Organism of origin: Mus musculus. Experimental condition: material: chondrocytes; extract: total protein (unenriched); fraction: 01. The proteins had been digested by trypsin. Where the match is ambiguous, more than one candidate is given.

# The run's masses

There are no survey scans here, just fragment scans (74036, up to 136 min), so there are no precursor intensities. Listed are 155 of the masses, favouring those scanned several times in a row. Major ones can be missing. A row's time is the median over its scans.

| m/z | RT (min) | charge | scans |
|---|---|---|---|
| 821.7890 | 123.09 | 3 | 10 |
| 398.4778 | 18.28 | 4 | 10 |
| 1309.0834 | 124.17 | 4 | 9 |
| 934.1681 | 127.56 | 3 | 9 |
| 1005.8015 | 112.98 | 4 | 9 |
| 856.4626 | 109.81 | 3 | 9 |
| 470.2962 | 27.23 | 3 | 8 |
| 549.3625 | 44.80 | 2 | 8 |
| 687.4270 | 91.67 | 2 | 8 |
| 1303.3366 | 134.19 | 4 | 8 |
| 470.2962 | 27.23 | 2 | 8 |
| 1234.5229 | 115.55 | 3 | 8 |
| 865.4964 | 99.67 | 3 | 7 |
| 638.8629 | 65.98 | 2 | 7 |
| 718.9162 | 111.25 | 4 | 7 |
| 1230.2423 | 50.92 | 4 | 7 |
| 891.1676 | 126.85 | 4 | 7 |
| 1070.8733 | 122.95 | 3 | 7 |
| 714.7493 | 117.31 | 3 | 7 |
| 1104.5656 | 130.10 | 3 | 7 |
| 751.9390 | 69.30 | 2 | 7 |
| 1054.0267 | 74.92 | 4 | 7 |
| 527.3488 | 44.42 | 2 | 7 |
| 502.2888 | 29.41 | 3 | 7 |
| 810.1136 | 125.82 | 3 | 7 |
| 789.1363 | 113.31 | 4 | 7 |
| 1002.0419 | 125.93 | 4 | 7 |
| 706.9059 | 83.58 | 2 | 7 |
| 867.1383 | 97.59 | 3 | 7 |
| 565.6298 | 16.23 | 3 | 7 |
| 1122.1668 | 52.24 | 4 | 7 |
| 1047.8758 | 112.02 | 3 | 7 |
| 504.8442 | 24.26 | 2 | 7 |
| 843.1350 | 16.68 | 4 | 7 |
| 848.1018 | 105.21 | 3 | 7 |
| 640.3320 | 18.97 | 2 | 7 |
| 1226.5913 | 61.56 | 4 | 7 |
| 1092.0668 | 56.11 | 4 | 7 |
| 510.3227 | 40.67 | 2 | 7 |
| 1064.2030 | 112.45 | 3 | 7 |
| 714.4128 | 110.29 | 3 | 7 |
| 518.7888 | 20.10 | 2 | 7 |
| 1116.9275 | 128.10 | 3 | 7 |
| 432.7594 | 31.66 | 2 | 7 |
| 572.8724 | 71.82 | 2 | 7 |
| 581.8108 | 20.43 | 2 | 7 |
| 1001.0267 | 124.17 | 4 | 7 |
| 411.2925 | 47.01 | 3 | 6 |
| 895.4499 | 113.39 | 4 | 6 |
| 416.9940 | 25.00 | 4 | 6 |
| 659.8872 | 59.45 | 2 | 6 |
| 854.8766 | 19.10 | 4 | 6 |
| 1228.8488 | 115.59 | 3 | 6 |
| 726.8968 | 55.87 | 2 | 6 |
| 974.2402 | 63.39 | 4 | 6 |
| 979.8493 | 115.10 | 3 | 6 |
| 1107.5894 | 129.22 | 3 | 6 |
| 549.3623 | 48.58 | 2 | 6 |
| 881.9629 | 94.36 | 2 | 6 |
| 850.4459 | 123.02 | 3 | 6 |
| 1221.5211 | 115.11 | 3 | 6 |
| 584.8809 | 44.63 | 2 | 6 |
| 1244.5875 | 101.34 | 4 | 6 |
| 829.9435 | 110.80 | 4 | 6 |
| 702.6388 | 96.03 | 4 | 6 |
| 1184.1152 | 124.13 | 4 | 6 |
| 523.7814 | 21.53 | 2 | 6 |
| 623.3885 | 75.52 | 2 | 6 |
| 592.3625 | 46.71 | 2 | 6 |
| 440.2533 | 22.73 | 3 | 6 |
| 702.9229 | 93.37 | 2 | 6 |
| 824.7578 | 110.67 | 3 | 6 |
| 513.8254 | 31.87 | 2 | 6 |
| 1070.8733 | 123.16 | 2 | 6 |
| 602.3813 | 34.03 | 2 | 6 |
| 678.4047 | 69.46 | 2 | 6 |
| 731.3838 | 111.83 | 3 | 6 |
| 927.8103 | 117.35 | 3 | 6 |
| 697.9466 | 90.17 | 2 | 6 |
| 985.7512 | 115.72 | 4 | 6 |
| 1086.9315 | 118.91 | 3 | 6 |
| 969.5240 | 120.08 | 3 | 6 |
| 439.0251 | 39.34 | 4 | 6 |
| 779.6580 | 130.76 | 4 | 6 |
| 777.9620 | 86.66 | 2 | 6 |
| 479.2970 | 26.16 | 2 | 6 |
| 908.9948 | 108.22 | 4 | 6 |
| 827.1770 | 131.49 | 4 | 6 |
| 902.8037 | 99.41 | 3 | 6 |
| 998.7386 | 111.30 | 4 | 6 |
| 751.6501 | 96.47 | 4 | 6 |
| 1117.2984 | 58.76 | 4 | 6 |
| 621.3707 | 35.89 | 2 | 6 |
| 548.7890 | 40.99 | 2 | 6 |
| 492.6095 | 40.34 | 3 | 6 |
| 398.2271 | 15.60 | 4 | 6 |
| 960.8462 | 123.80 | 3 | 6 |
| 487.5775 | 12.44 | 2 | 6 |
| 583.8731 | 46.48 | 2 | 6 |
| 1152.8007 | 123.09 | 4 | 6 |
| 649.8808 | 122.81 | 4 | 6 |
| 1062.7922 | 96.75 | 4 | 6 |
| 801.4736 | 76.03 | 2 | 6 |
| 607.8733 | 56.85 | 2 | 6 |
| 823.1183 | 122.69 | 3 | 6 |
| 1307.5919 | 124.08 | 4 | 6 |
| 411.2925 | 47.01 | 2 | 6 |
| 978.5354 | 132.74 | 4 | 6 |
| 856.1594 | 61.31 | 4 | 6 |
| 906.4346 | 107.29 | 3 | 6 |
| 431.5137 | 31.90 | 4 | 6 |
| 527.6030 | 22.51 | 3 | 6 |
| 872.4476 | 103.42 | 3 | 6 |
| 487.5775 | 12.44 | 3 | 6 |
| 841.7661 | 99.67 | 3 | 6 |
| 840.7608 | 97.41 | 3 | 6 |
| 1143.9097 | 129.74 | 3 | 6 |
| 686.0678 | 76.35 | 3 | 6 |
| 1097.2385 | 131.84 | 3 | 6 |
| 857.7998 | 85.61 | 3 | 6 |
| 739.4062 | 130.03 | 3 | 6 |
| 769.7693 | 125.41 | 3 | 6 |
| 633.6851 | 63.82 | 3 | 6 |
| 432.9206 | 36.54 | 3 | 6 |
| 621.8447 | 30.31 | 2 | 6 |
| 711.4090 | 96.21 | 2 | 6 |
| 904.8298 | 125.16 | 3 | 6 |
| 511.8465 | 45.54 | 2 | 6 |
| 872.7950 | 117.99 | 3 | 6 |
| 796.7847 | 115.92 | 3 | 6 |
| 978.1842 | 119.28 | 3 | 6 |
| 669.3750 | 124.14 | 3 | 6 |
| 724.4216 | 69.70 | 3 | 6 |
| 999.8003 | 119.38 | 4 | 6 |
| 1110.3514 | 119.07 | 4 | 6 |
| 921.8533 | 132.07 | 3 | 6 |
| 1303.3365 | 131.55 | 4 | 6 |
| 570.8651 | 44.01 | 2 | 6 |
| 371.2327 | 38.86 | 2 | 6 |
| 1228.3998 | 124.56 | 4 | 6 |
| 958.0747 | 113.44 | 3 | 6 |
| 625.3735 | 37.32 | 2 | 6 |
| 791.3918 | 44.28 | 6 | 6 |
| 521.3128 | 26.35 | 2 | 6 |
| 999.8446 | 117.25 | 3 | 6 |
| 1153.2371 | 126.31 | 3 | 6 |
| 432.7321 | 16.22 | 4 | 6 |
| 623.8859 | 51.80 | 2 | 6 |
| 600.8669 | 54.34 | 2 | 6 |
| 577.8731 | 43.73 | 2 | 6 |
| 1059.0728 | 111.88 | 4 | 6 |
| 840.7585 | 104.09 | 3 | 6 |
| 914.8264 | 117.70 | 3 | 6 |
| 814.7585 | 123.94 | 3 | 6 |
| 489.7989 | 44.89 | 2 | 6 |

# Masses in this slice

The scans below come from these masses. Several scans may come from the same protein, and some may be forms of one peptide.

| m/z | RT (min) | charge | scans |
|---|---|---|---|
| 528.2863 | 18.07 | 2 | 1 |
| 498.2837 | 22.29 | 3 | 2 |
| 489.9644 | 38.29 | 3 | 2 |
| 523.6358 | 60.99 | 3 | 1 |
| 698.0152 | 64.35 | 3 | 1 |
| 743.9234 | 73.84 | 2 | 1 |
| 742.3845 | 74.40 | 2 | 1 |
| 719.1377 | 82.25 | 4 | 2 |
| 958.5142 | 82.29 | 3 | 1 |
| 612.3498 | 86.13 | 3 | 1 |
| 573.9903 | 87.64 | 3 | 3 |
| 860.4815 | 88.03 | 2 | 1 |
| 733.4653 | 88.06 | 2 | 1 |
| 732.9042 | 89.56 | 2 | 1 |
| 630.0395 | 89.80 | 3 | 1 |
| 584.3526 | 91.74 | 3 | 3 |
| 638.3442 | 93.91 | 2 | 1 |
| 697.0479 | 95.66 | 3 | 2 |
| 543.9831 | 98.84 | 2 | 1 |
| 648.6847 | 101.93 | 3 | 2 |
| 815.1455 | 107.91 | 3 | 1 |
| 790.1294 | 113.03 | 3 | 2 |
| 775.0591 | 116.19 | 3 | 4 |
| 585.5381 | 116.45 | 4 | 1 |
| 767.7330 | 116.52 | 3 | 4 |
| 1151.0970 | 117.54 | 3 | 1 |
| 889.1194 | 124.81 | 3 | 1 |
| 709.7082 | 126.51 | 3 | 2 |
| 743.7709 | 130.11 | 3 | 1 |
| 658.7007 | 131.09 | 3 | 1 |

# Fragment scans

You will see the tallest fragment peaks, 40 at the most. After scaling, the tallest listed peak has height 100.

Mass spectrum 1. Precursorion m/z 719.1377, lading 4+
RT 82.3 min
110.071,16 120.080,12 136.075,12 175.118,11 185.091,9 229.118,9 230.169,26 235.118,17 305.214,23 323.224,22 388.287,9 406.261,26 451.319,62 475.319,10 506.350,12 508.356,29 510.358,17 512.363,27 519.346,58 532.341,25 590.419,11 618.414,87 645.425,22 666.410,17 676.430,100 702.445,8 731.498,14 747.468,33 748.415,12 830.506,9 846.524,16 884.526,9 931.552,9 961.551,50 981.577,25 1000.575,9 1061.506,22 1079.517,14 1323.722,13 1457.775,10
Putative peptide: [+304.2071]-TLVIDDPSGNSFVENPHAPQK[+304.2071], probability 99%
Protein: Zinc finger protein ZPR1 (Zpr1, Q62384)
Peak identities:
110.071 H immonium
120.080 F immonium
185.091 int(PS)
229.118 int(ID)
235.118 int(PH)
305.214 cleaved tag
406.261 b1
451.319 y1
519.346 b2
590.419 a3
618.414 b3
676.430 y3
731.498 b4
747.468 y4
846.524 b5
884.526 y5
961.551 b6
981.577 y6
1323.722 y9

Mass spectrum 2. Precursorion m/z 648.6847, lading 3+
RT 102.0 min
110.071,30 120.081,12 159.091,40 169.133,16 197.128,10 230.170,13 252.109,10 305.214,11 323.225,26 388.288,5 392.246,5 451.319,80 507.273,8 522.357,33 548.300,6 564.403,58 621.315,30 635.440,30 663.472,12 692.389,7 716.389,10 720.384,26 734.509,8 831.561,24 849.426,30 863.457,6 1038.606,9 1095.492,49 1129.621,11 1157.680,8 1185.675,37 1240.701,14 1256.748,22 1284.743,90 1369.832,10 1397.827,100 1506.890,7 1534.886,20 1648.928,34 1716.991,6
Putative peptide: [+304.2071]-SN[+0.9840]NVEMDWVLK[+304.2071], probability 95%
Protein: Heterogeneous nuclear ribonucleoprotein H (Hnrnph1, O35737)
Peak identities:
159.091 W immonium
305.214 cleaved tag
392.246 b1
451.319 y1
507.273 b2
564.403 y2
621.315 b3
663.472 y3
692.389 a4
720.384 b4
849.426 b5
1095.492 b7

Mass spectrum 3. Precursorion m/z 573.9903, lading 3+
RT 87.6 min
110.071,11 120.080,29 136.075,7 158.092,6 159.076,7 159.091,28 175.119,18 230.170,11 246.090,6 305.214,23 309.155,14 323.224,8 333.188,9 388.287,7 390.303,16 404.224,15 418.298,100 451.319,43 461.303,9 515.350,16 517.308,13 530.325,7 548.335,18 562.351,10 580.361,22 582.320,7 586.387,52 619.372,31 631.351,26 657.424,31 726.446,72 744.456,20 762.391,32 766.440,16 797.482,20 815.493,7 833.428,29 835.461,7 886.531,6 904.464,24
Putative peptide: [+304.2071]-GVSAFSTWEK[+304.2071], probability 98%
Protein: Transcription elongation regulator 1 (Tcerg1, Q8CGF7) (or a close relative)
Peak identities:
120.080 F immonium
159.091 W immonium
305.214 cleaved tag
451.319 y1
461.303 b2
530.325 b3-18
548.335 b3
562.351 y2-18
580.361 y2
619.372 b4
766.440 b5
835.461 b6-18
Probably co-isolated: [+304.2071]-IPAASAAAMNLASAR (3+), giving y1 175.119, y3 333.188, y4 404.224, b2 515.350, y5 517.308, b3 586.387, y6 631.351, b4 657.424, b5 744.456, y7 762.391, b6 815.493, y8 833.428, b7 886.531, y9 904.464

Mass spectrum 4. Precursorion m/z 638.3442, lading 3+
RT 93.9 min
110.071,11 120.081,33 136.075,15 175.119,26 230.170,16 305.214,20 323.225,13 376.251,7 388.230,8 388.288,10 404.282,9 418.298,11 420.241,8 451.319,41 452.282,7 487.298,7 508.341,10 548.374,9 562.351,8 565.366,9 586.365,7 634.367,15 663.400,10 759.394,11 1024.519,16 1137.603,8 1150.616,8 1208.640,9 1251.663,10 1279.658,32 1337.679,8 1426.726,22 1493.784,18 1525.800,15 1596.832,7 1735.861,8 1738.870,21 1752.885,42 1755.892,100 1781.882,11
Putative peptide: [+304.2071]-DREALFNEFVAAAR, probability 99%
Protein: Transcription elongation regulator 1 (Tcerg1, Q8CGF7)
Peak identities:
120.081 F immonium
175.119 y1
305.214 cleaved tag
388.230 y4
420.241 b1
487.298 y5
634.367 y6
759.394 b4-17
1024.519 y9
1137.603 y10
1150.616 b7
1208.640 y11
1251.663 a8
1279.658 b8
1337.679 y12
1426.726 b9
1493.784 y13
1525.800 b10
1596.832 b11

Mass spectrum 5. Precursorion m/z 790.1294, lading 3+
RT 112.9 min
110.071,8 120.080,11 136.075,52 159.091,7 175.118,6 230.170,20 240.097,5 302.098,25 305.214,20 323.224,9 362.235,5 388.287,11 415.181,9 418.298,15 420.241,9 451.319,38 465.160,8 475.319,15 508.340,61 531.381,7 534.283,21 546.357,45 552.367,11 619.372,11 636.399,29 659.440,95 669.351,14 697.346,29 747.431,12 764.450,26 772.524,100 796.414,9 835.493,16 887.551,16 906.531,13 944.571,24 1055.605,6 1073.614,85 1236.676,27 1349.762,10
Putative peptide: [+304.2071]-GLALLN[+0.9840]GEYLLAAQQGK[+304.2071], probability 99%
Protein: WD repeat-containing protein 18 (Wdr18, Q4VBE8)
Peak identities:
136.075 Y immonium
302.098 int(N[+0.9840]GE)
305.214 cleaved tag
362.235 b1
415.181 int(LN[+0.9840]GE)
451.319 y1
465.160 int(N[+0.9840]GEY)
475.319 b2
508.340 y2
546.357 b3
619.372 y3-17
636.399 y3
659.440 b4
747.431 y4-17
764.450 y4
772.524 b5
835.493 y5
887.551 b6
906.531 y6
944.571 b7
1055.605 b8-18
1073.614 b8
1236.676 b9
1349.762 b10

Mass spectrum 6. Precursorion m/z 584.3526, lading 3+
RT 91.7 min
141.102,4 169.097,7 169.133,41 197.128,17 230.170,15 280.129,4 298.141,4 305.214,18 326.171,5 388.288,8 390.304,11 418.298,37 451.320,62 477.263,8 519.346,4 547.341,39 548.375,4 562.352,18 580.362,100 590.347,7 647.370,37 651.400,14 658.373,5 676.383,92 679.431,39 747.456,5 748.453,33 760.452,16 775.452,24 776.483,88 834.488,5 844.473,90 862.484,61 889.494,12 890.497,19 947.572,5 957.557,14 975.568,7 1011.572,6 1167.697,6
Putative peptide: [+304.2071]-IEEVSLPVEK[+304.2071], probability 99%
Protein: Protein arginine N-methyltransferase 3 (Prmt3, Q922H1)
Peak identities:
169.133 int(PV-28)
197.128 int(PV)
305.214 cleaved tag
326.171 int(PVE)
390.304 a1
418.298 b1
451.320 y1
519.346 a2
547.341 b2
562.352 y2-18
580.362 y2
658.373 b3-18
676.383 b3
679.431 y3
747.456 a4
775.452 b4
776.483 y4
834.488 a5
844.473 b5-18
862.484 b5
947.572 a6
957.557 b6-18
975.568 b6

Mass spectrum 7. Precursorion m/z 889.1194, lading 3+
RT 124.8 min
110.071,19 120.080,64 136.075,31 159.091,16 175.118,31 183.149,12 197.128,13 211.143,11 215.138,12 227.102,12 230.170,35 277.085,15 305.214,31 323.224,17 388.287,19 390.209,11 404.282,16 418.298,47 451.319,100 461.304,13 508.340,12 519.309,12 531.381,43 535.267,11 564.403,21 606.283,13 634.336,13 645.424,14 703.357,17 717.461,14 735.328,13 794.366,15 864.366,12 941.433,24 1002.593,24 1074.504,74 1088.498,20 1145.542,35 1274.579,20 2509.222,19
Putative peptide: [+304.2071]-LLWGDIM[+15.9949]ELEAPLEESESQR, probability 99%
Protein: ATP-dependent RNA helicase DDX50 (Ddx50, Q99MJ9)
Peak identities:
159.091 W immonium
175.118 y1
305.214 cleaved tag
390.209 y3
418.298 b1
531.381 b2
606.283 y5
717.461 b3
735.328 y6
864.366 y7
1002.593 b6
1074.504 y9
1145.542 y10
1274.579 y11

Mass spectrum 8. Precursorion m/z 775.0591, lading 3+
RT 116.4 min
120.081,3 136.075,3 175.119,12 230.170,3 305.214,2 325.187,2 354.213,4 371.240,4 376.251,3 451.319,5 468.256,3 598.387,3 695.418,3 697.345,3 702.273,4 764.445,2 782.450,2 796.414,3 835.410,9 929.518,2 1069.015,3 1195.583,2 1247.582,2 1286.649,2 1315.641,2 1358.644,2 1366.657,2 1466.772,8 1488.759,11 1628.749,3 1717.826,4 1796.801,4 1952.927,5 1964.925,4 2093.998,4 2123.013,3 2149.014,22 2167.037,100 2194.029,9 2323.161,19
Putative peptide: [+304.2071]-ATENDIYNFFSPLNPVR plus a sodium ion in place of a proton (+21.982 Da), site not determined, probability 90%
Protein: Heterogeneous nuclear ribonucleoprotein H (Hnrnph1, O35737) (or a close relative)
Peak identities:
120.081 F immonium
136.075 Y immonium
175.119 y1
305.214 cleaved tag
325.187 int(PLN)
354.213 y3-17
371.240 y3
376.251 b1
468.256 y4-17
695.418 y6
764.445 y7-18
782.450 y7
929.518 y8
1247.582 b8
1466.772 y12
1628.749 b11
1717.826 y14
1952.927 b14
2323.161 p

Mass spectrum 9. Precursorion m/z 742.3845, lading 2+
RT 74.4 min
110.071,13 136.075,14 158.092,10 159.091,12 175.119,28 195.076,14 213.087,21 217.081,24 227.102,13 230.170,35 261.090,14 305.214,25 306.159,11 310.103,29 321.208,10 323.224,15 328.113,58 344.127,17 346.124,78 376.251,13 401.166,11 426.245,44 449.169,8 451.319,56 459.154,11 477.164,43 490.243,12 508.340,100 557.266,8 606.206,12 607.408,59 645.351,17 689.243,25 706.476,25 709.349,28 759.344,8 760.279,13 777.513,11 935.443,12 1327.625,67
Putative peptide: [+42.0106]-STDMETAVVGK[+304.2071], probability 99%
Protein: Transmembrane protein 176A (Tmem176a, Q9DCS1)
Peak identities:
213.087 b2-18
217.081 int(TD)
261.090 int(ME)
305.214 cleaved tag
328.113 b3-18
346.124 b3
449.169 a4
451.319 y1
459.154 b4-18
477.164 b4
508.340 y2
606.206 b5
607.408 y3
689.243 b6-18
706.476 y4
760.279 b7-18
777.513 y5

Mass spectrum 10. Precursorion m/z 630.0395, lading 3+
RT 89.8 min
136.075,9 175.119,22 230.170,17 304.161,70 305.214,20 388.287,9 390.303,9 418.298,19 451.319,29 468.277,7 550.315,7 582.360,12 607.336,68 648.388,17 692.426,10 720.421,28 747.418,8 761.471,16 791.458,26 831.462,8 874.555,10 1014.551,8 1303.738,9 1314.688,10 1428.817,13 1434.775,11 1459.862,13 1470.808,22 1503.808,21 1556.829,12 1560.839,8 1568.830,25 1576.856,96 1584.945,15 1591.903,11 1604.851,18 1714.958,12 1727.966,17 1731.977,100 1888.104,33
Putative peptide: [+304.2071]-ITELLYK[+304.2071]DER, probability 99%
Protein: Leucine-rich PPR motif-containing protein, mitochondrial (Lrpprc, Q6PB66)
Peak identities:
136.075 Y immonium
175.119 y1
304.161 y2
305.214 cleaved tag
390.303 a1
418.298 b1
648.388 b3
761.471 b4
874.555 b5
1014.551 y5
1470.808 y9
1584.945 b8
1888.104 p
Probably co-isolated: [+304.2071]-SGTGIAAM[+15.9949]SVMRPELIMK[+304.2071] (4+), giving y1 451.319, b3 550.315, y2 582.360, b4 607.336, b5 720.421, b6 791.458

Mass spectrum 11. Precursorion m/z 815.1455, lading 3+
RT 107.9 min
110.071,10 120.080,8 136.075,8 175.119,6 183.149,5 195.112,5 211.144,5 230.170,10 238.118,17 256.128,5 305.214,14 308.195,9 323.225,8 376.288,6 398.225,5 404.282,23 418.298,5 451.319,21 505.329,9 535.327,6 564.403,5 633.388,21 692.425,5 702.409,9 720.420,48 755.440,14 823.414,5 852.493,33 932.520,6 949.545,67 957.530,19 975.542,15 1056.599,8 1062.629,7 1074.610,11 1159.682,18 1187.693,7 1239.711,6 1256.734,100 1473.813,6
Putative peptide: [+304.2071]-VTQSPGTVIPPLPPPSSVLPR, probability 99%
Protein: Armadillo repeat-containing X-linked protein 2 (Armcx2, Q6A058)
Peak identities:
175.119 y1
183.149 int(IP-28)
195.112 int(PP)
211.144 int(IP)
238.118 int(PGT-18)
256.128 int(PGT)
305.214 cleaved tag
308.195 int(IPP)
376.288 a1
404.282 b1
505.329 b2
633.388 b3
692.425 a4
702.409 b4-18
720.420 b4
755.440 y7
852.493 y8
932.520 y9-17
949.545 y9
957.530 b7-18
975.542 b7
1056.599 b8-18
1062.629 y10
1074.610 b8
1159.682 y11
1187.693 b9
1239.711 y12-17
1256.734 y12

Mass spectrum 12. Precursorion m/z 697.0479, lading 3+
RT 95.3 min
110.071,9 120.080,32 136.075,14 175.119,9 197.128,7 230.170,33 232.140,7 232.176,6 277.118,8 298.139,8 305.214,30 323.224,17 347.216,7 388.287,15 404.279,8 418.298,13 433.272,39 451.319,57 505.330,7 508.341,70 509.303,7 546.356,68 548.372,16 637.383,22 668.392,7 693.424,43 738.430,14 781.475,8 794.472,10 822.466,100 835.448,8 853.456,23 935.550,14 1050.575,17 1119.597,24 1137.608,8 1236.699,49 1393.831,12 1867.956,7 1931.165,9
Putative peptide: [+304.2071]-QLFEIDSVDTEGK[+304.2071], probability 99%
Protein: BAG family molecular chaperone regulator 5 (Bag5, Q8CI32)
Peak identities:
120.080 F immonium
277.118 int(FE)
305.214 cleaved tag
433.272 b1
451.319 y1
508.341 y2
546.356 b2
637.383 y3
693.424 b3
738.430 y4
794.472 a4
822.466 b4
835.448 y5-18
853.456 y5
935.550 b5
1050.575 b6
1119.597 b7-18
1137.608 b7

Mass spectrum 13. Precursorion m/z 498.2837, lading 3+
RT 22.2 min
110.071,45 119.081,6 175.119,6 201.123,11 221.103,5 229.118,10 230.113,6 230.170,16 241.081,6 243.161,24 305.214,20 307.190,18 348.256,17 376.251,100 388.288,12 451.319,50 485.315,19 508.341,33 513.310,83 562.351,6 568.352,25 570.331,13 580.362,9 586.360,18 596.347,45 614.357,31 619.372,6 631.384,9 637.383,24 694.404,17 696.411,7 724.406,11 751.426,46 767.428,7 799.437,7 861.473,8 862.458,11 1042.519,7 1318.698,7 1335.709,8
Putative peptide: [+304.2071]-AHTQGGGEK[+304.2071], probability 99%
Protein: MKIAA3013 protein (Scaf11, Q6ZPE9)
Peak identities:
110.071 H immonium
230.113 int(TQ)
305.214 cleaved tag
348.256 a1
376.251 b1
451.319 y1
485.315 a2
513.310 b2
562.351 y2-18
580.362 y2
586.360 a3
596.347 b3-18
614.357 b3
619.372 y3-18
637.383 y3
694.404 y4
724.406 b4-18
751.426 y5
799.437 b5
861.473 y6-18
862.458 y6-17
1042.519 b8

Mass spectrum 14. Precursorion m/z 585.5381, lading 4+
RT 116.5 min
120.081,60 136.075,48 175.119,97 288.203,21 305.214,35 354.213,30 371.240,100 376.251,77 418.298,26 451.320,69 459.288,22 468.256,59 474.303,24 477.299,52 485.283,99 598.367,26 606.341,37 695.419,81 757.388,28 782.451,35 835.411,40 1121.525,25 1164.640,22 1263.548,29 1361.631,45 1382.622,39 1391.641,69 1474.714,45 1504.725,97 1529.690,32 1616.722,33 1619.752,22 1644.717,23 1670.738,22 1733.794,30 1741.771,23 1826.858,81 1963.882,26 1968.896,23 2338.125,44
Putative peptide: none found

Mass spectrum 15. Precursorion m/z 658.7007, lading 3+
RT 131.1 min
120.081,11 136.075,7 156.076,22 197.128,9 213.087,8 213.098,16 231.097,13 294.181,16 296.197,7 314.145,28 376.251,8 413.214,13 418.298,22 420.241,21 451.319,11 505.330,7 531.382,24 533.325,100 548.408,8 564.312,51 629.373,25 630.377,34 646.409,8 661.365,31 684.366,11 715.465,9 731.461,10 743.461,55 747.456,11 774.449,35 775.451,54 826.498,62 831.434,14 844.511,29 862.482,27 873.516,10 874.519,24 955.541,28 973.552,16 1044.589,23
Putative peptide: [+304.2071]-DLPITEAVFSALVTGH, probability 99%
Protein: Leucine-rich PPR motif-containing protein, mitochondrial (Lrpprc, Q6PB66)
Peak identities:
120.081 F immonium
156.076 y1
213.087 int(TE-18)
213.098 y2
231.097 int(TE)
314.145 y3
413.214 y4
420.241 b1
505.330 a2
533.325 b2
630.377 b3
684.366 y7
715.465 a4
743.461 b4
826.498 b5-18
831.434 y8
844.511 b5
955.541 b6-18
973.552 b6
1044.589 b7

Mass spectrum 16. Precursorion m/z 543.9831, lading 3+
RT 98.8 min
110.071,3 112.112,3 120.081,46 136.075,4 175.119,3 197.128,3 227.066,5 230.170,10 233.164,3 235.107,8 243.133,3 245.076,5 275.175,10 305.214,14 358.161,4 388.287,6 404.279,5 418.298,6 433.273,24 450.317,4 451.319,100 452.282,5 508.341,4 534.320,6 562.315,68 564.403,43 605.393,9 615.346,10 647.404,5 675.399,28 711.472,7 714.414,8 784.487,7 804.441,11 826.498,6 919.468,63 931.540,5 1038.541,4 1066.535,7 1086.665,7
Putative peptide: [+304.2071]-QELEDFLK[+304.2071], probability 99%
Protein: Rab GTPase-binding effector protein 1 (Rabep1, O35551)
Peak identities:
120.081 F immonium
227.066 int(ED-18)
243.133 int(EL)
245.076 int(ED)
305.214 cleaved tag
358.161 int(LED)
433.273 b1
451.319 y1
534.320 a2
562.315 b2
564.403 y2
647.404 a3
675.399 b3
711.472 y3
804.441 b4
826.498 y4
919.468 b5
1038.541 a6
1066.535 b6

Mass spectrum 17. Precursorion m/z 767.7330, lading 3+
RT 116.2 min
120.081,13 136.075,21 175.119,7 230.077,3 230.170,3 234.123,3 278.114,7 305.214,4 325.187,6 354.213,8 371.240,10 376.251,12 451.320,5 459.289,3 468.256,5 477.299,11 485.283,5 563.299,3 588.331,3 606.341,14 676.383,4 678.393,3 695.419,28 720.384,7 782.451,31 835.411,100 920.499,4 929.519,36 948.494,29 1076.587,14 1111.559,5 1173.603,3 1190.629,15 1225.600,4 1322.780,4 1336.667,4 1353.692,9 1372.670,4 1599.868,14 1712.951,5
Compared with scan 8, this peptide measures about 21.98 Da lighter. The peaks in common include scan 8's b1, y1, y3, y6, y7 and y8. Shifted by that mass: that scan's b8 to 1225.600.
Putative peptide: [+304.2071]-ATENDIYNFFSPLNPVR, probability 99%
Protein: Heterogeneous nuclear ribonucleoprotein H (Hnrnph1, O35737) (or a close relative)
Peak identities:
120.081 F immonium
136.075 Y immonium
175.119 y1
230.077 int(ND)
278.114 int(YN)
305.214 cleaved tag
325.187 int(PLN)
354.213 y3-17
371.240 y3
376.251 b1
459.289 b2-18
468.256 y4-17
477.299 b2
485.283 y4
588.331 b3-18
606.341 b3
678.393 y6-17
695.419 y6
720.384 b4
782.451 y7
835.411 b5
920.499 a6
929.519 y8
948.494 b6
1076.587 y9
1111.559 b7
1173.603 y10-17
1190.629 y10
1225.600 b8
1336.667 y11-17
1353.692 y11
1372.670 b9

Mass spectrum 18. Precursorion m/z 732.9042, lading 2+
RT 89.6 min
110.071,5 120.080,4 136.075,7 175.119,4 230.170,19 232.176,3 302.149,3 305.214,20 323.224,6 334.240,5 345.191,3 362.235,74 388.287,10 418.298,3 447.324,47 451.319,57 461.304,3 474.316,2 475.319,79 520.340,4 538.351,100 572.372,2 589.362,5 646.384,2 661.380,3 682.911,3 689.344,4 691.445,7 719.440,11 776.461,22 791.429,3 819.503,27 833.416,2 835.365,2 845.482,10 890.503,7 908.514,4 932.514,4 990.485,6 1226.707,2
Putative peptide: [+304.2071]-GLPFGC[+47.9847]SK[+304.2071], probability 90%
Protein: Heterogeneous nuclear ribonucleoprotein H (Hnrnph1, O35737) (or a close relative)
Peak identities:
120.080 F immonium
302.149 int(PFG)
305.214 cleaved tag
334.240 a1
362.235 b1
447.324 a2
451.319 y1
475.319 b2
520.340 y2-18
538.351 y2
572.372 b3
689.344 y3
691.445 a4
719.440 b4
776.461 b5
990.485 y6

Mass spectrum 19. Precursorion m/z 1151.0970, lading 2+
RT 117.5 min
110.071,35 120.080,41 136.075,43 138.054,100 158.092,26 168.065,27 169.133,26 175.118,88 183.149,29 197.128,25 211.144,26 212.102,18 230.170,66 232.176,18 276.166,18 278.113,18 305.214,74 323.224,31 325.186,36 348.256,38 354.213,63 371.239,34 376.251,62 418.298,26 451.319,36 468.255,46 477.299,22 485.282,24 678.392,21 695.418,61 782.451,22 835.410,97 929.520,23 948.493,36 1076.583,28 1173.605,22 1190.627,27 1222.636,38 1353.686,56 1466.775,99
Same neutral mass as scan 17, at another charge. Shared peaks include that scan's y3, y4, y6, y7, y8, y9, y10 and y11.
Putative peptide: [+304.2071]-ATENDIYNFFSPLNPVR, probability 99%
Protein: Heterogeneous nuclear ribonucleoprotein H (Hnrnph1, O35737) (or a close relative)
Peak identities:
120.080 F immonium
136.075 Y immonium
158.092 y1-17
169.133 int(PV-28)
175.118 y1
183.149 int(PL-28)
197.128 int(PV)
211.144 int(PL)
212.102 int(NP)
278.113 int(YN)
305.214 cleaved tag
325.186 int(PLN)
348.256 a1
354.213 y3-17
371.239 y3
376.251 b1
468.255 y4-17
477.299 b2
485.282 y4
678.392 y6-17
695.418 y6
782.451 y7
835.410 b5
929.520 y8
948.493 b6
1076.583 y9
1173.605 y10-17
1190.627 y10
1353.686 y11
1466.775 y12

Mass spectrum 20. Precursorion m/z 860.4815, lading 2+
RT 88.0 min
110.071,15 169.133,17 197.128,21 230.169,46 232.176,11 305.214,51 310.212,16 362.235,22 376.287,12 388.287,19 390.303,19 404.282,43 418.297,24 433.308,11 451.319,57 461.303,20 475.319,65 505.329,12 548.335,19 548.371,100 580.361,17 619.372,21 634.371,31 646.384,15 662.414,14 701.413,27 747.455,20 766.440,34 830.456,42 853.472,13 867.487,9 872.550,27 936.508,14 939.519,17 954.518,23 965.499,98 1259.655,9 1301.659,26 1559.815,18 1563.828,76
Same neutral mass as scan 3, at another charge and at about the same time. The peaks in common include that scan's b2, b3, b4, b5, y1 and y2.
Putative peptide: [+304.2071]-GVSAFSTWEK[+304.2071], probability 99%
Protein: Transcription elongation regulator 1 (Tcerg1, Q8CGF7) (or a close relative)
Peak identities:
305.214 cleaved tag
362.235 b1
433.308 a2
451.319 y1
461.303 b2
548.335 b3
580.361 y2
619.372 b4
766.440 b5
853.472 b6
867.487 y4
936.508 b7-18
954.518 b7
1259.655 y8

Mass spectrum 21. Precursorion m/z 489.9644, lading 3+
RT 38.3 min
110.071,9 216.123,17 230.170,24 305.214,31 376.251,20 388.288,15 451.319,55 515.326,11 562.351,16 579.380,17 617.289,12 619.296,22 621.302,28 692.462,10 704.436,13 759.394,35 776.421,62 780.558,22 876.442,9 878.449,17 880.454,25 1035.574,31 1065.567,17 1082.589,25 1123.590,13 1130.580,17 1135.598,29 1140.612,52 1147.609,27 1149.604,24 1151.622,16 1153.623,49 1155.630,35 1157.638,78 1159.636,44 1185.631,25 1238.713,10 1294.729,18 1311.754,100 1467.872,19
Putative peptide: [+304.2071]-AREDLQK[+304.2071], probability 99%
Protein: Protein arginine N-methyltransferase 3 (Prmt3, Q922H1)
Peak identities:
305.214 cleaved tag
376.251 b1
451.319 y1
515.326 b2-17
562.351 y2-17
579.380 y2
692.462 y3
759.394 b4-17
776.421 b4
1467.872 p

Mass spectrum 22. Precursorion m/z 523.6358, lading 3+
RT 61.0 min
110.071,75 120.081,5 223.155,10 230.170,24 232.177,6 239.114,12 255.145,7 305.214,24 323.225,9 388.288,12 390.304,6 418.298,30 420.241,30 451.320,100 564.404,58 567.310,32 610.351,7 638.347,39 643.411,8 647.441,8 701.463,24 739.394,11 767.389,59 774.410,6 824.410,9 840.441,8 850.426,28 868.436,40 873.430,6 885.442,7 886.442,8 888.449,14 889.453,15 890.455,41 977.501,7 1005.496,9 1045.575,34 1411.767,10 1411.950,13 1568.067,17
Putative peptide: [+304.2071]-DFAETHIK[+304.2071], probability 99%
Protein: Leucine-rich PPR motif-containing protein, mitochondrial (Lrpprc, Q6PB66)
Peak identities:
110.071 H immonium
120.081 F immonium
239.114 int(TH)
305.214 cleaved tag
420.241 b1
451.320 y1
564.404 y2
567.310 b2
610.351 a3
638.347 b3
701.463 y3
739.394 a4
767.389 b4
840.441 a5
850.426 b5-18
868.436 b5
977.501 a6
1005.496 b6

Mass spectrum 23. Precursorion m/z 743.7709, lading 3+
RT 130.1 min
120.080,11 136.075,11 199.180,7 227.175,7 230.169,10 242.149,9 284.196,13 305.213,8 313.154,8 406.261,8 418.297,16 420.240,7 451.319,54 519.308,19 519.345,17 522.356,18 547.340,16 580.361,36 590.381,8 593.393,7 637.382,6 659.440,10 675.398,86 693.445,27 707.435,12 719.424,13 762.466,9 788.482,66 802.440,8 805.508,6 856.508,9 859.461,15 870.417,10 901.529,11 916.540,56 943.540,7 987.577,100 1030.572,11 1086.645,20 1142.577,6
Putative peptide: [+304.2071]-LEQLQAVLSSYLEK[+304.2071], probability 99%
Protein: WD repeat-containing protein 18 (Wdr18, Q4VBE8)
Peak identities:
136.075 Y immonium
242.149 int(QL)
284.196 int(AVL)
305.213 cleaved tag
418.297 b1
420.240 y4-17(2+)
451.319 y1
519.345 a2
547.340 b2
580.361 y2
675.398 b3
693.445 y3
788.482 b4
856.508 y4
916.540 b5
943.540 y5
987.577 b6
1030.572 y6
1086.645 b7

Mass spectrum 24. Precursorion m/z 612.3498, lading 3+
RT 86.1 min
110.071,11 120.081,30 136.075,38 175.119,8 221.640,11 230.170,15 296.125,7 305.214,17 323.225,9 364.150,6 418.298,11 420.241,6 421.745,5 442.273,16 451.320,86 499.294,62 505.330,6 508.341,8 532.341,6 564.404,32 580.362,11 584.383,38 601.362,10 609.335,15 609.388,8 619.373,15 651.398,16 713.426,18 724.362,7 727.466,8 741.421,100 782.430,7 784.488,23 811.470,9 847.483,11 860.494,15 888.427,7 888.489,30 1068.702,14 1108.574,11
Putative peptide: [+304.2071]-HGLEFYGYIK[+304.2071], probability 99%
Protein: Protein arginine N-methyltransferase 3 (Prmt3, Q922H1)
Peak identities:
110.071 H immonium
120.081 F immonium
136.075 Y immonium
221.640 b1(2+)
305.214 cleaved tag
442.273 b1
451.320 y1
499.294 b2
564.404 y2
584.383 a3
713.426 a4
727.466 y3
741.421 b4
784.488 y4
860.494 a5
888.489 b5
1108.574 b7

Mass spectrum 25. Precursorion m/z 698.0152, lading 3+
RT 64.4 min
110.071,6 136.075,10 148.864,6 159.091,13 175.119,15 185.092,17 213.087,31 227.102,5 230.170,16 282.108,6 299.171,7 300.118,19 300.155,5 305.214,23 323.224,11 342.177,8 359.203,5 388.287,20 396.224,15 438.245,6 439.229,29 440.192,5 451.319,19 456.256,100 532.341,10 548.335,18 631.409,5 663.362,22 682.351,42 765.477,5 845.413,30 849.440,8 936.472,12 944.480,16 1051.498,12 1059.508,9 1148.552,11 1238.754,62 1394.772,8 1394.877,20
Putative peptide: PDSWDK[+304.2071]DVYPEPPSR, probability 99%
Protein: NADH dehydrogenase [ubiquinone] 1 beta subcomplex subunit 10 (Ndufb10, Q9DCS9)
Peak identities:
136.075 Y immonium
159.091 W immonium
175.119 y1
185.092 a2
213.087 b2
227.102 int(PE)
282.108 b3-18
300.118 b3
305.214 cleaved tag
342.177 y3-17
359.203 y3
438.245 y4-18
439.229 y4-17
456.256 y4
548.335 int(DK[+304.2071])
663.362 int(DK[+304.2071]D)
682.351 y6
845.413 y7
849.440 int(WDK[+304.2071]D)
944.480 y8
1059.508 y9
1148.552 b7

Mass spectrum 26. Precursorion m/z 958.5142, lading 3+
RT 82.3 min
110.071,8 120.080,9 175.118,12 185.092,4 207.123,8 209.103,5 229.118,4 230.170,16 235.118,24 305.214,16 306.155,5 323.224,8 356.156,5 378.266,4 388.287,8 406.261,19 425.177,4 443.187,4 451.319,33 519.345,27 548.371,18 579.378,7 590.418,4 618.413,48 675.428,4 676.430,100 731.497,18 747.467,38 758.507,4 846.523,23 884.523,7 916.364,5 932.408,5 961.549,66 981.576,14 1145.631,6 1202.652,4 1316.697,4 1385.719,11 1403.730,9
Same neutral mass as scan 1, in a different charge state and at about the same time. Recurring here: that scan's b4, b5, b6, y1, y3, y4, y5 and y6.
Putative peptide: [+304.2071]-TLVIDDPSGNSFVENPHAPQK[+304.2071], probability 99%
Protein: Zinc finger protein ZPR1 (Zpr1, Q62384)
Peak identities:
110.071 H immonium
120.080 F immonium
185.092 int(PS)
207.123 int(PH-28)
209.103 int(HA)
229.118 int(ID)
235.118 int(PH)
305.214 cleaved tag
306.155 int(PHA)
356.156 int(PSGN)
378.266 a1
406.261 b1
443.187 int(PSGNS)
451.319 y1
519.345 b2
579.378 y2
590.418 a3
618.413 b3
676.430 y3
731.497 b4
747.467 y4
846.523 b5
884.523 y5
961.549 b6
981.576 y6
1145.631 b8
1202.652 b9
1316.697 b10
1385.719 b11-18
1403.730 b11

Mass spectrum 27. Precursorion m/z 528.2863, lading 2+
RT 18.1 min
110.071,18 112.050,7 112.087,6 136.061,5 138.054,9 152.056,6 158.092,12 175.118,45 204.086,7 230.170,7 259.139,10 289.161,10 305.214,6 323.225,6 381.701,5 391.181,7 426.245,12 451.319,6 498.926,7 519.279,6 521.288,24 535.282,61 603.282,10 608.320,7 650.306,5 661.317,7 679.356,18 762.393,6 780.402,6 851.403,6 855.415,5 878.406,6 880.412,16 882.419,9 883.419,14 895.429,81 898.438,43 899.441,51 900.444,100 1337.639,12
Putative peptide: [+304.2071]-TDSATTR, probability 99%
Protein: Zinc finger protein ZPR1 (Zpr1, Q62384)
Peak identities:
112.087 R-17 immonium
158.092 y1-17
175.118 y1
259.139 y2-17
305.214 cleaved tag
519.279 p-18(2+)
521.288 b2
535.282 y5
608.320 b3
650.306 y6
679.356 b4
762.393 b5-18
780.402 b5

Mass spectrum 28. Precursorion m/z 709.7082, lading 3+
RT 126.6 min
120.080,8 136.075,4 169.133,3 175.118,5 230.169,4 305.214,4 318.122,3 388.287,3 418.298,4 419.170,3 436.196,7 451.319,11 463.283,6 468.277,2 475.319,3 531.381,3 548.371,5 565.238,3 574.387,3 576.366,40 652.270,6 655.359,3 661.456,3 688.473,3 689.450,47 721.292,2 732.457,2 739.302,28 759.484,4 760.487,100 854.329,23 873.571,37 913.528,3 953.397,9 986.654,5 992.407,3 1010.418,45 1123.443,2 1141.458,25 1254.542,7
Putative peptide: [+304.2071]-GTLIALLMGVDSSETC[+57.0215]R, probability 99%
Protein: BAG family molecular chaperone regulator 5 (Bag5, Q8CI32)
Peak identities:
175.118 y1
305.214 cleaved tag
318.122 y2-17
419.170 y3-17
436.196 y3
463.283 b2
548.371 a3
565.238 y4
576.366 b3
652.270 y5
661.456 a4
689.450 b4
721.292 y6-18
739.302 y6
760.487 b5
854.329 y7
873.571 b6
953.397 y8
986.654 b7
992.407 y9-18
1010.418 y9
1123.443 y10-18
1141.458 y10
1254.542 y11

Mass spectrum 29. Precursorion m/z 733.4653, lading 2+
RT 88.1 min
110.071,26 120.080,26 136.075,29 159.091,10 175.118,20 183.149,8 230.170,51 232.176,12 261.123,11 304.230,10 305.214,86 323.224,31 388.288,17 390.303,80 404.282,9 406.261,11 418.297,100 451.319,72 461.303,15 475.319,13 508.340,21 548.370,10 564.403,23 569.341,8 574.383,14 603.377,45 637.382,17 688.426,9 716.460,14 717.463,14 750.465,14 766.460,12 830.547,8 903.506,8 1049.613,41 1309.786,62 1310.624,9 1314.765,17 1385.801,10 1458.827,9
Putative peptide: [+304.2071]-LGQIIEGK[+304.2071], probability 99%
Protein: Zinc finger protein ZPR1 (Zpr1, Q62384)
Peak identities:
305.214 cleaved tag
390.303 a1
418.297 b1
451.319 y1
475.319 b2
508.340 y2
603.377 b3
637.382 y3
716.460 b4
750.465 y4

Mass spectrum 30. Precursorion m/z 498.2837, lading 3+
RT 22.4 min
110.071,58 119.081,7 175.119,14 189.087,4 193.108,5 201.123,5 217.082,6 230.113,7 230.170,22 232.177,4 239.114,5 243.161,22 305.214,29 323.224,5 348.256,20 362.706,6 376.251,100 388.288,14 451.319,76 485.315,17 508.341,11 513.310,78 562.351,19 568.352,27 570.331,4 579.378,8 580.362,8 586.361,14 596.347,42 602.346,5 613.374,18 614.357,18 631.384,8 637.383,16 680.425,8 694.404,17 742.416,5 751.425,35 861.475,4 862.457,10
Same precursor as scan 13 and at about the same time. Shared peaks include scan 13's b1, b2, b3, y1, y2, y3, y4 and y5.
Putative peptide: [+304.2071]-AHTQGGGEK[+304.2071], probability 99%
Protein: MKIAA3013 protein (Scaf11, Q6ZPE9)
Peak identities:
110.071 H immonium
230.113 int(TQ)
239.114 int(HT)
305.214 cleaved tag
348.256 a1
362.706 b4-18(2+)
376.251 b1
451.319 y1
485.315 a2
513.310 b2
562.351 y2-18
580.362 y2
586.361 a3
596.347 b3-18
614.357 b3
637.383 y3
694.404 y4
742.416 b4
751.425 y5
861.475 y6-18
862.457 y6-17

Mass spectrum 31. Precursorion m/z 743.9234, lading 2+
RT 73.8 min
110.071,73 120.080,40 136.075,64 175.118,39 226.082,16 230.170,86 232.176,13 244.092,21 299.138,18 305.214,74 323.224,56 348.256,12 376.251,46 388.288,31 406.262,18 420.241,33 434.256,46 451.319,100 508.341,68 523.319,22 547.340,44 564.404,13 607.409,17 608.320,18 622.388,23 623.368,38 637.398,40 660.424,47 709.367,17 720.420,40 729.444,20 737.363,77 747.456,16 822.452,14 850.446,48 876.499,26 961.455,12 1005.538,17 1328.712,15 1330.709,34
Putative peptide: [+304.2071]-TDSELWK[+304.2071], probability 35%; else [+304.2071]-DSTEIWK[+304.2071], probability 25%
Peak identities, taking the likeliest candidate:
305.214 cleaved tag
406.262 b1
451.319 y1
608.320 b3
637.398 y2
709.367 a4
737.363 b4
822.452 a5
850.446 b5

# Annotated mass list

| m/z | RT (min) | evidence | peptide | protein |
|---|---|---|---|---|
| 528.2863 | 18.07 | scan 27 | [+304.2071]-TDSATTR | Zpr1 |
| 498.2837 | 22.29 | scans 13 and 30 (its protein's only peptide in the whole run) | [+304.2071]-AHTQGGGEK[+304.2071] | Scaf11 (rests on one peptide) |
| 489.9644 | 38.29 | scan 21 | [+304.2071]-AREDLQK[+304.2071] | Prmt3 |
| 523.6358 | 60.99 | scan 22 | [+304.2071]-DFAETHIK[+304.2071] | Lrpprc |
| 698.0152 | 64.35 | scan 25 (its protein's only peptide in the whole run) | PDSWDK[+304.2071]DVYPEPPSR | Ndufb10 (rests on one peptide) |
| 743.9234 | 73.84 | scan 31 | [+304.2071]-TDSELWK[+304.2071] (only a guess) | - |
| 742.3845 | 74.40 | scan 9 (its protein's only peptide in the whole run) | [+42.0106]-STDMETAVVGK[+304.2071] | Tmem176a (rests on one peptide) |
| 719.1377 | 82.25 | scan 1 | [+304.2071]-TLVIDDPSGNSFVENPHAPQK[+304.2071] | Zpr1 |
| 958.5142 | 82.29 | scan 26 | [+304.2071]-TLVIDDPSGNSFVENPHAPQK[+304.2071] | Zpr1 |
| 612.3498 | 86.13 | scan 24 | [+304.2071]-HGLEFYGYIK[+304.2071] | Prmt3 |
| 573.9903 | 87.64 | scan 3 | [+304.2071]-GVSAFSTWEK[+304.2071] | Tcerg1 (or a close relative) |
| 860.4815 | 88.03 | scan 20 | [+304.2071]-GVSAFSTWEK[+304.2071] | Tcerg1 (or a close relative) |
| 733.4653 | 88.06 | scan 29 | [+304.2071]-LGQIIEGK[+304.2071] | Zpr1 |
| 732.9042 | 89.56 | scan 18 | [+304.2071]-GLPFGC[+47.9847]SK[+304.2071] | Hnrnph1 (or a close relative) |
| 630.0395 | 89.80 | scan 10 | [+304.2071]-ITELLYK[+304.2071]DER | Lrpprc |
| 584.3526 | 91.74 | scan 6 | [+304.2071]-IEEVSLPVEK[+304.2071] | Prmt3 |
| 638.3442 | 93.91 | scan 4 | [+304.2071]-DREALFNEFVAAAR | Tcerg1 |
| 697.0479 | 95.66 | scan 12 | [+304.2071]-QLFEIDSVDTEGK[+304.2071] | Bag5 |
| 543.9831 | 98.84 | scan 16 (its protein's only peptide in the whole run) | [+304.2071]-QELEDFLK[+304.2071] | Rabep1 (rests on one peptide) |
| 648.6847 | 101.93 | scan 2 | [+304.2071]-SN[+0.9840]NVEMDWVLK[+304.2071] | Hnrnph1 |
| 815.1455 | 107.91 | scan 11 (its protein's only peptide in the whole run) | [+304.2071]-VTQSPGTVIPPLPPPSSVLPR | Armcx2 (rests on one peptide) |
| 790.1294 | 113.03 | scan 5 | [+304.2071]-GLALLN[+0.9840]GEYLLAAQQGK[+304.2071] | Wdr18 |
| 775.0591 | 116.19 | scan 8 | [+304.2071]-ATENDIYNFFSPLNPVR with a sodium ion in place of a proton (+21.982 Da); the site is not settled | Hnrnph1 (or a close relative) |
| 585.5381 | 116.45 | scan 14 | unassigned | - |
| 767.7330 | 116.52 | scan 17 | [+304.2071]-ATENDIYNFFSPLNPVR | Hnrnph1 (or a close relative) |
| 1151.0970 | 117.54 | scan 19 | [+304.2071]-ATENDIYNFFSPLNPVR | Hnrnph1 (or a close relative) |
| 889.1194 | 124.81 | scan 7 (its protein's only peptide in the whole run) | [+304.2071]-LLWGDIM[+15.9949]ELEAPLEESESQR | Ddx50 (rests on one peptide) |
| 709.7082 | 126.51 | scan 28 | [+304.2071]-GTLIALLMGVDSSETC[+57.0215]R | Bag5 |
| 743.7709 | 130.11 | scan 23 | [+304.2071]-LEQLQAVLSSYLEK[+304.2071] | Wdr18 |
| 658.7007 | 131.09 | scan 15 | [+304.2071]-DLPITEAVFSALVTGH | Lrpprc |

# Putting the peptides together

- Scans 1, 26, 27 and 29: 3 peptides of Zinc finger protein ZPR1 (Zpr1, Q62384). These scans cover residues 120-126, 193-213 and 391-398 of its 459 residues.
- Scans 2, 8, 17, 18 and 19: 3 peptides of Heterogeneous nuclear ribonucleoprotein H (Hnrnph1, O35737). These scans cover residues 88-98, 117-124 and 300-316 of its 449 residues. 2 of the peptides could also come from a close relative.
- Scans 3, 4 and 20: 2 peptides of Transcription elongation regulator 1 (Tcerg1, Q8CGF7). These scans cover residues 676-685 and 770-783 of its 1100 residues. 1 of the peptides could also come from a close relative.
- Scans 5 and 23: 2 peptides of WD repeat-containing protein 18 (Wdr18, Q4VBE8). These scans cover residues 43-59 and 376-389 of its 431 residues.
- Scans 6, 21 and 24: 3 peptides of Protein arginine N-methyltransferase 3 (Prmt3, Q922H1). These scans cover residues 80-89, 177-183 and 310-319 of its 528 residues.
- Scans 10, 15 and 22: 3 peptides of Leucine-rich PPR motif-containing protein, mitochondrial (Lrpprc, Q6PB66). These scans cover residues 226-241, 559-568 and 1090-1097 of its 1392 residues.
- Scans 12 and 28: 2 peptides of BAG family molecular chaperone regulator 5 (Bag5, Q8CI32). These scans cover residues 49-61 and 198-214 of its 447 residues.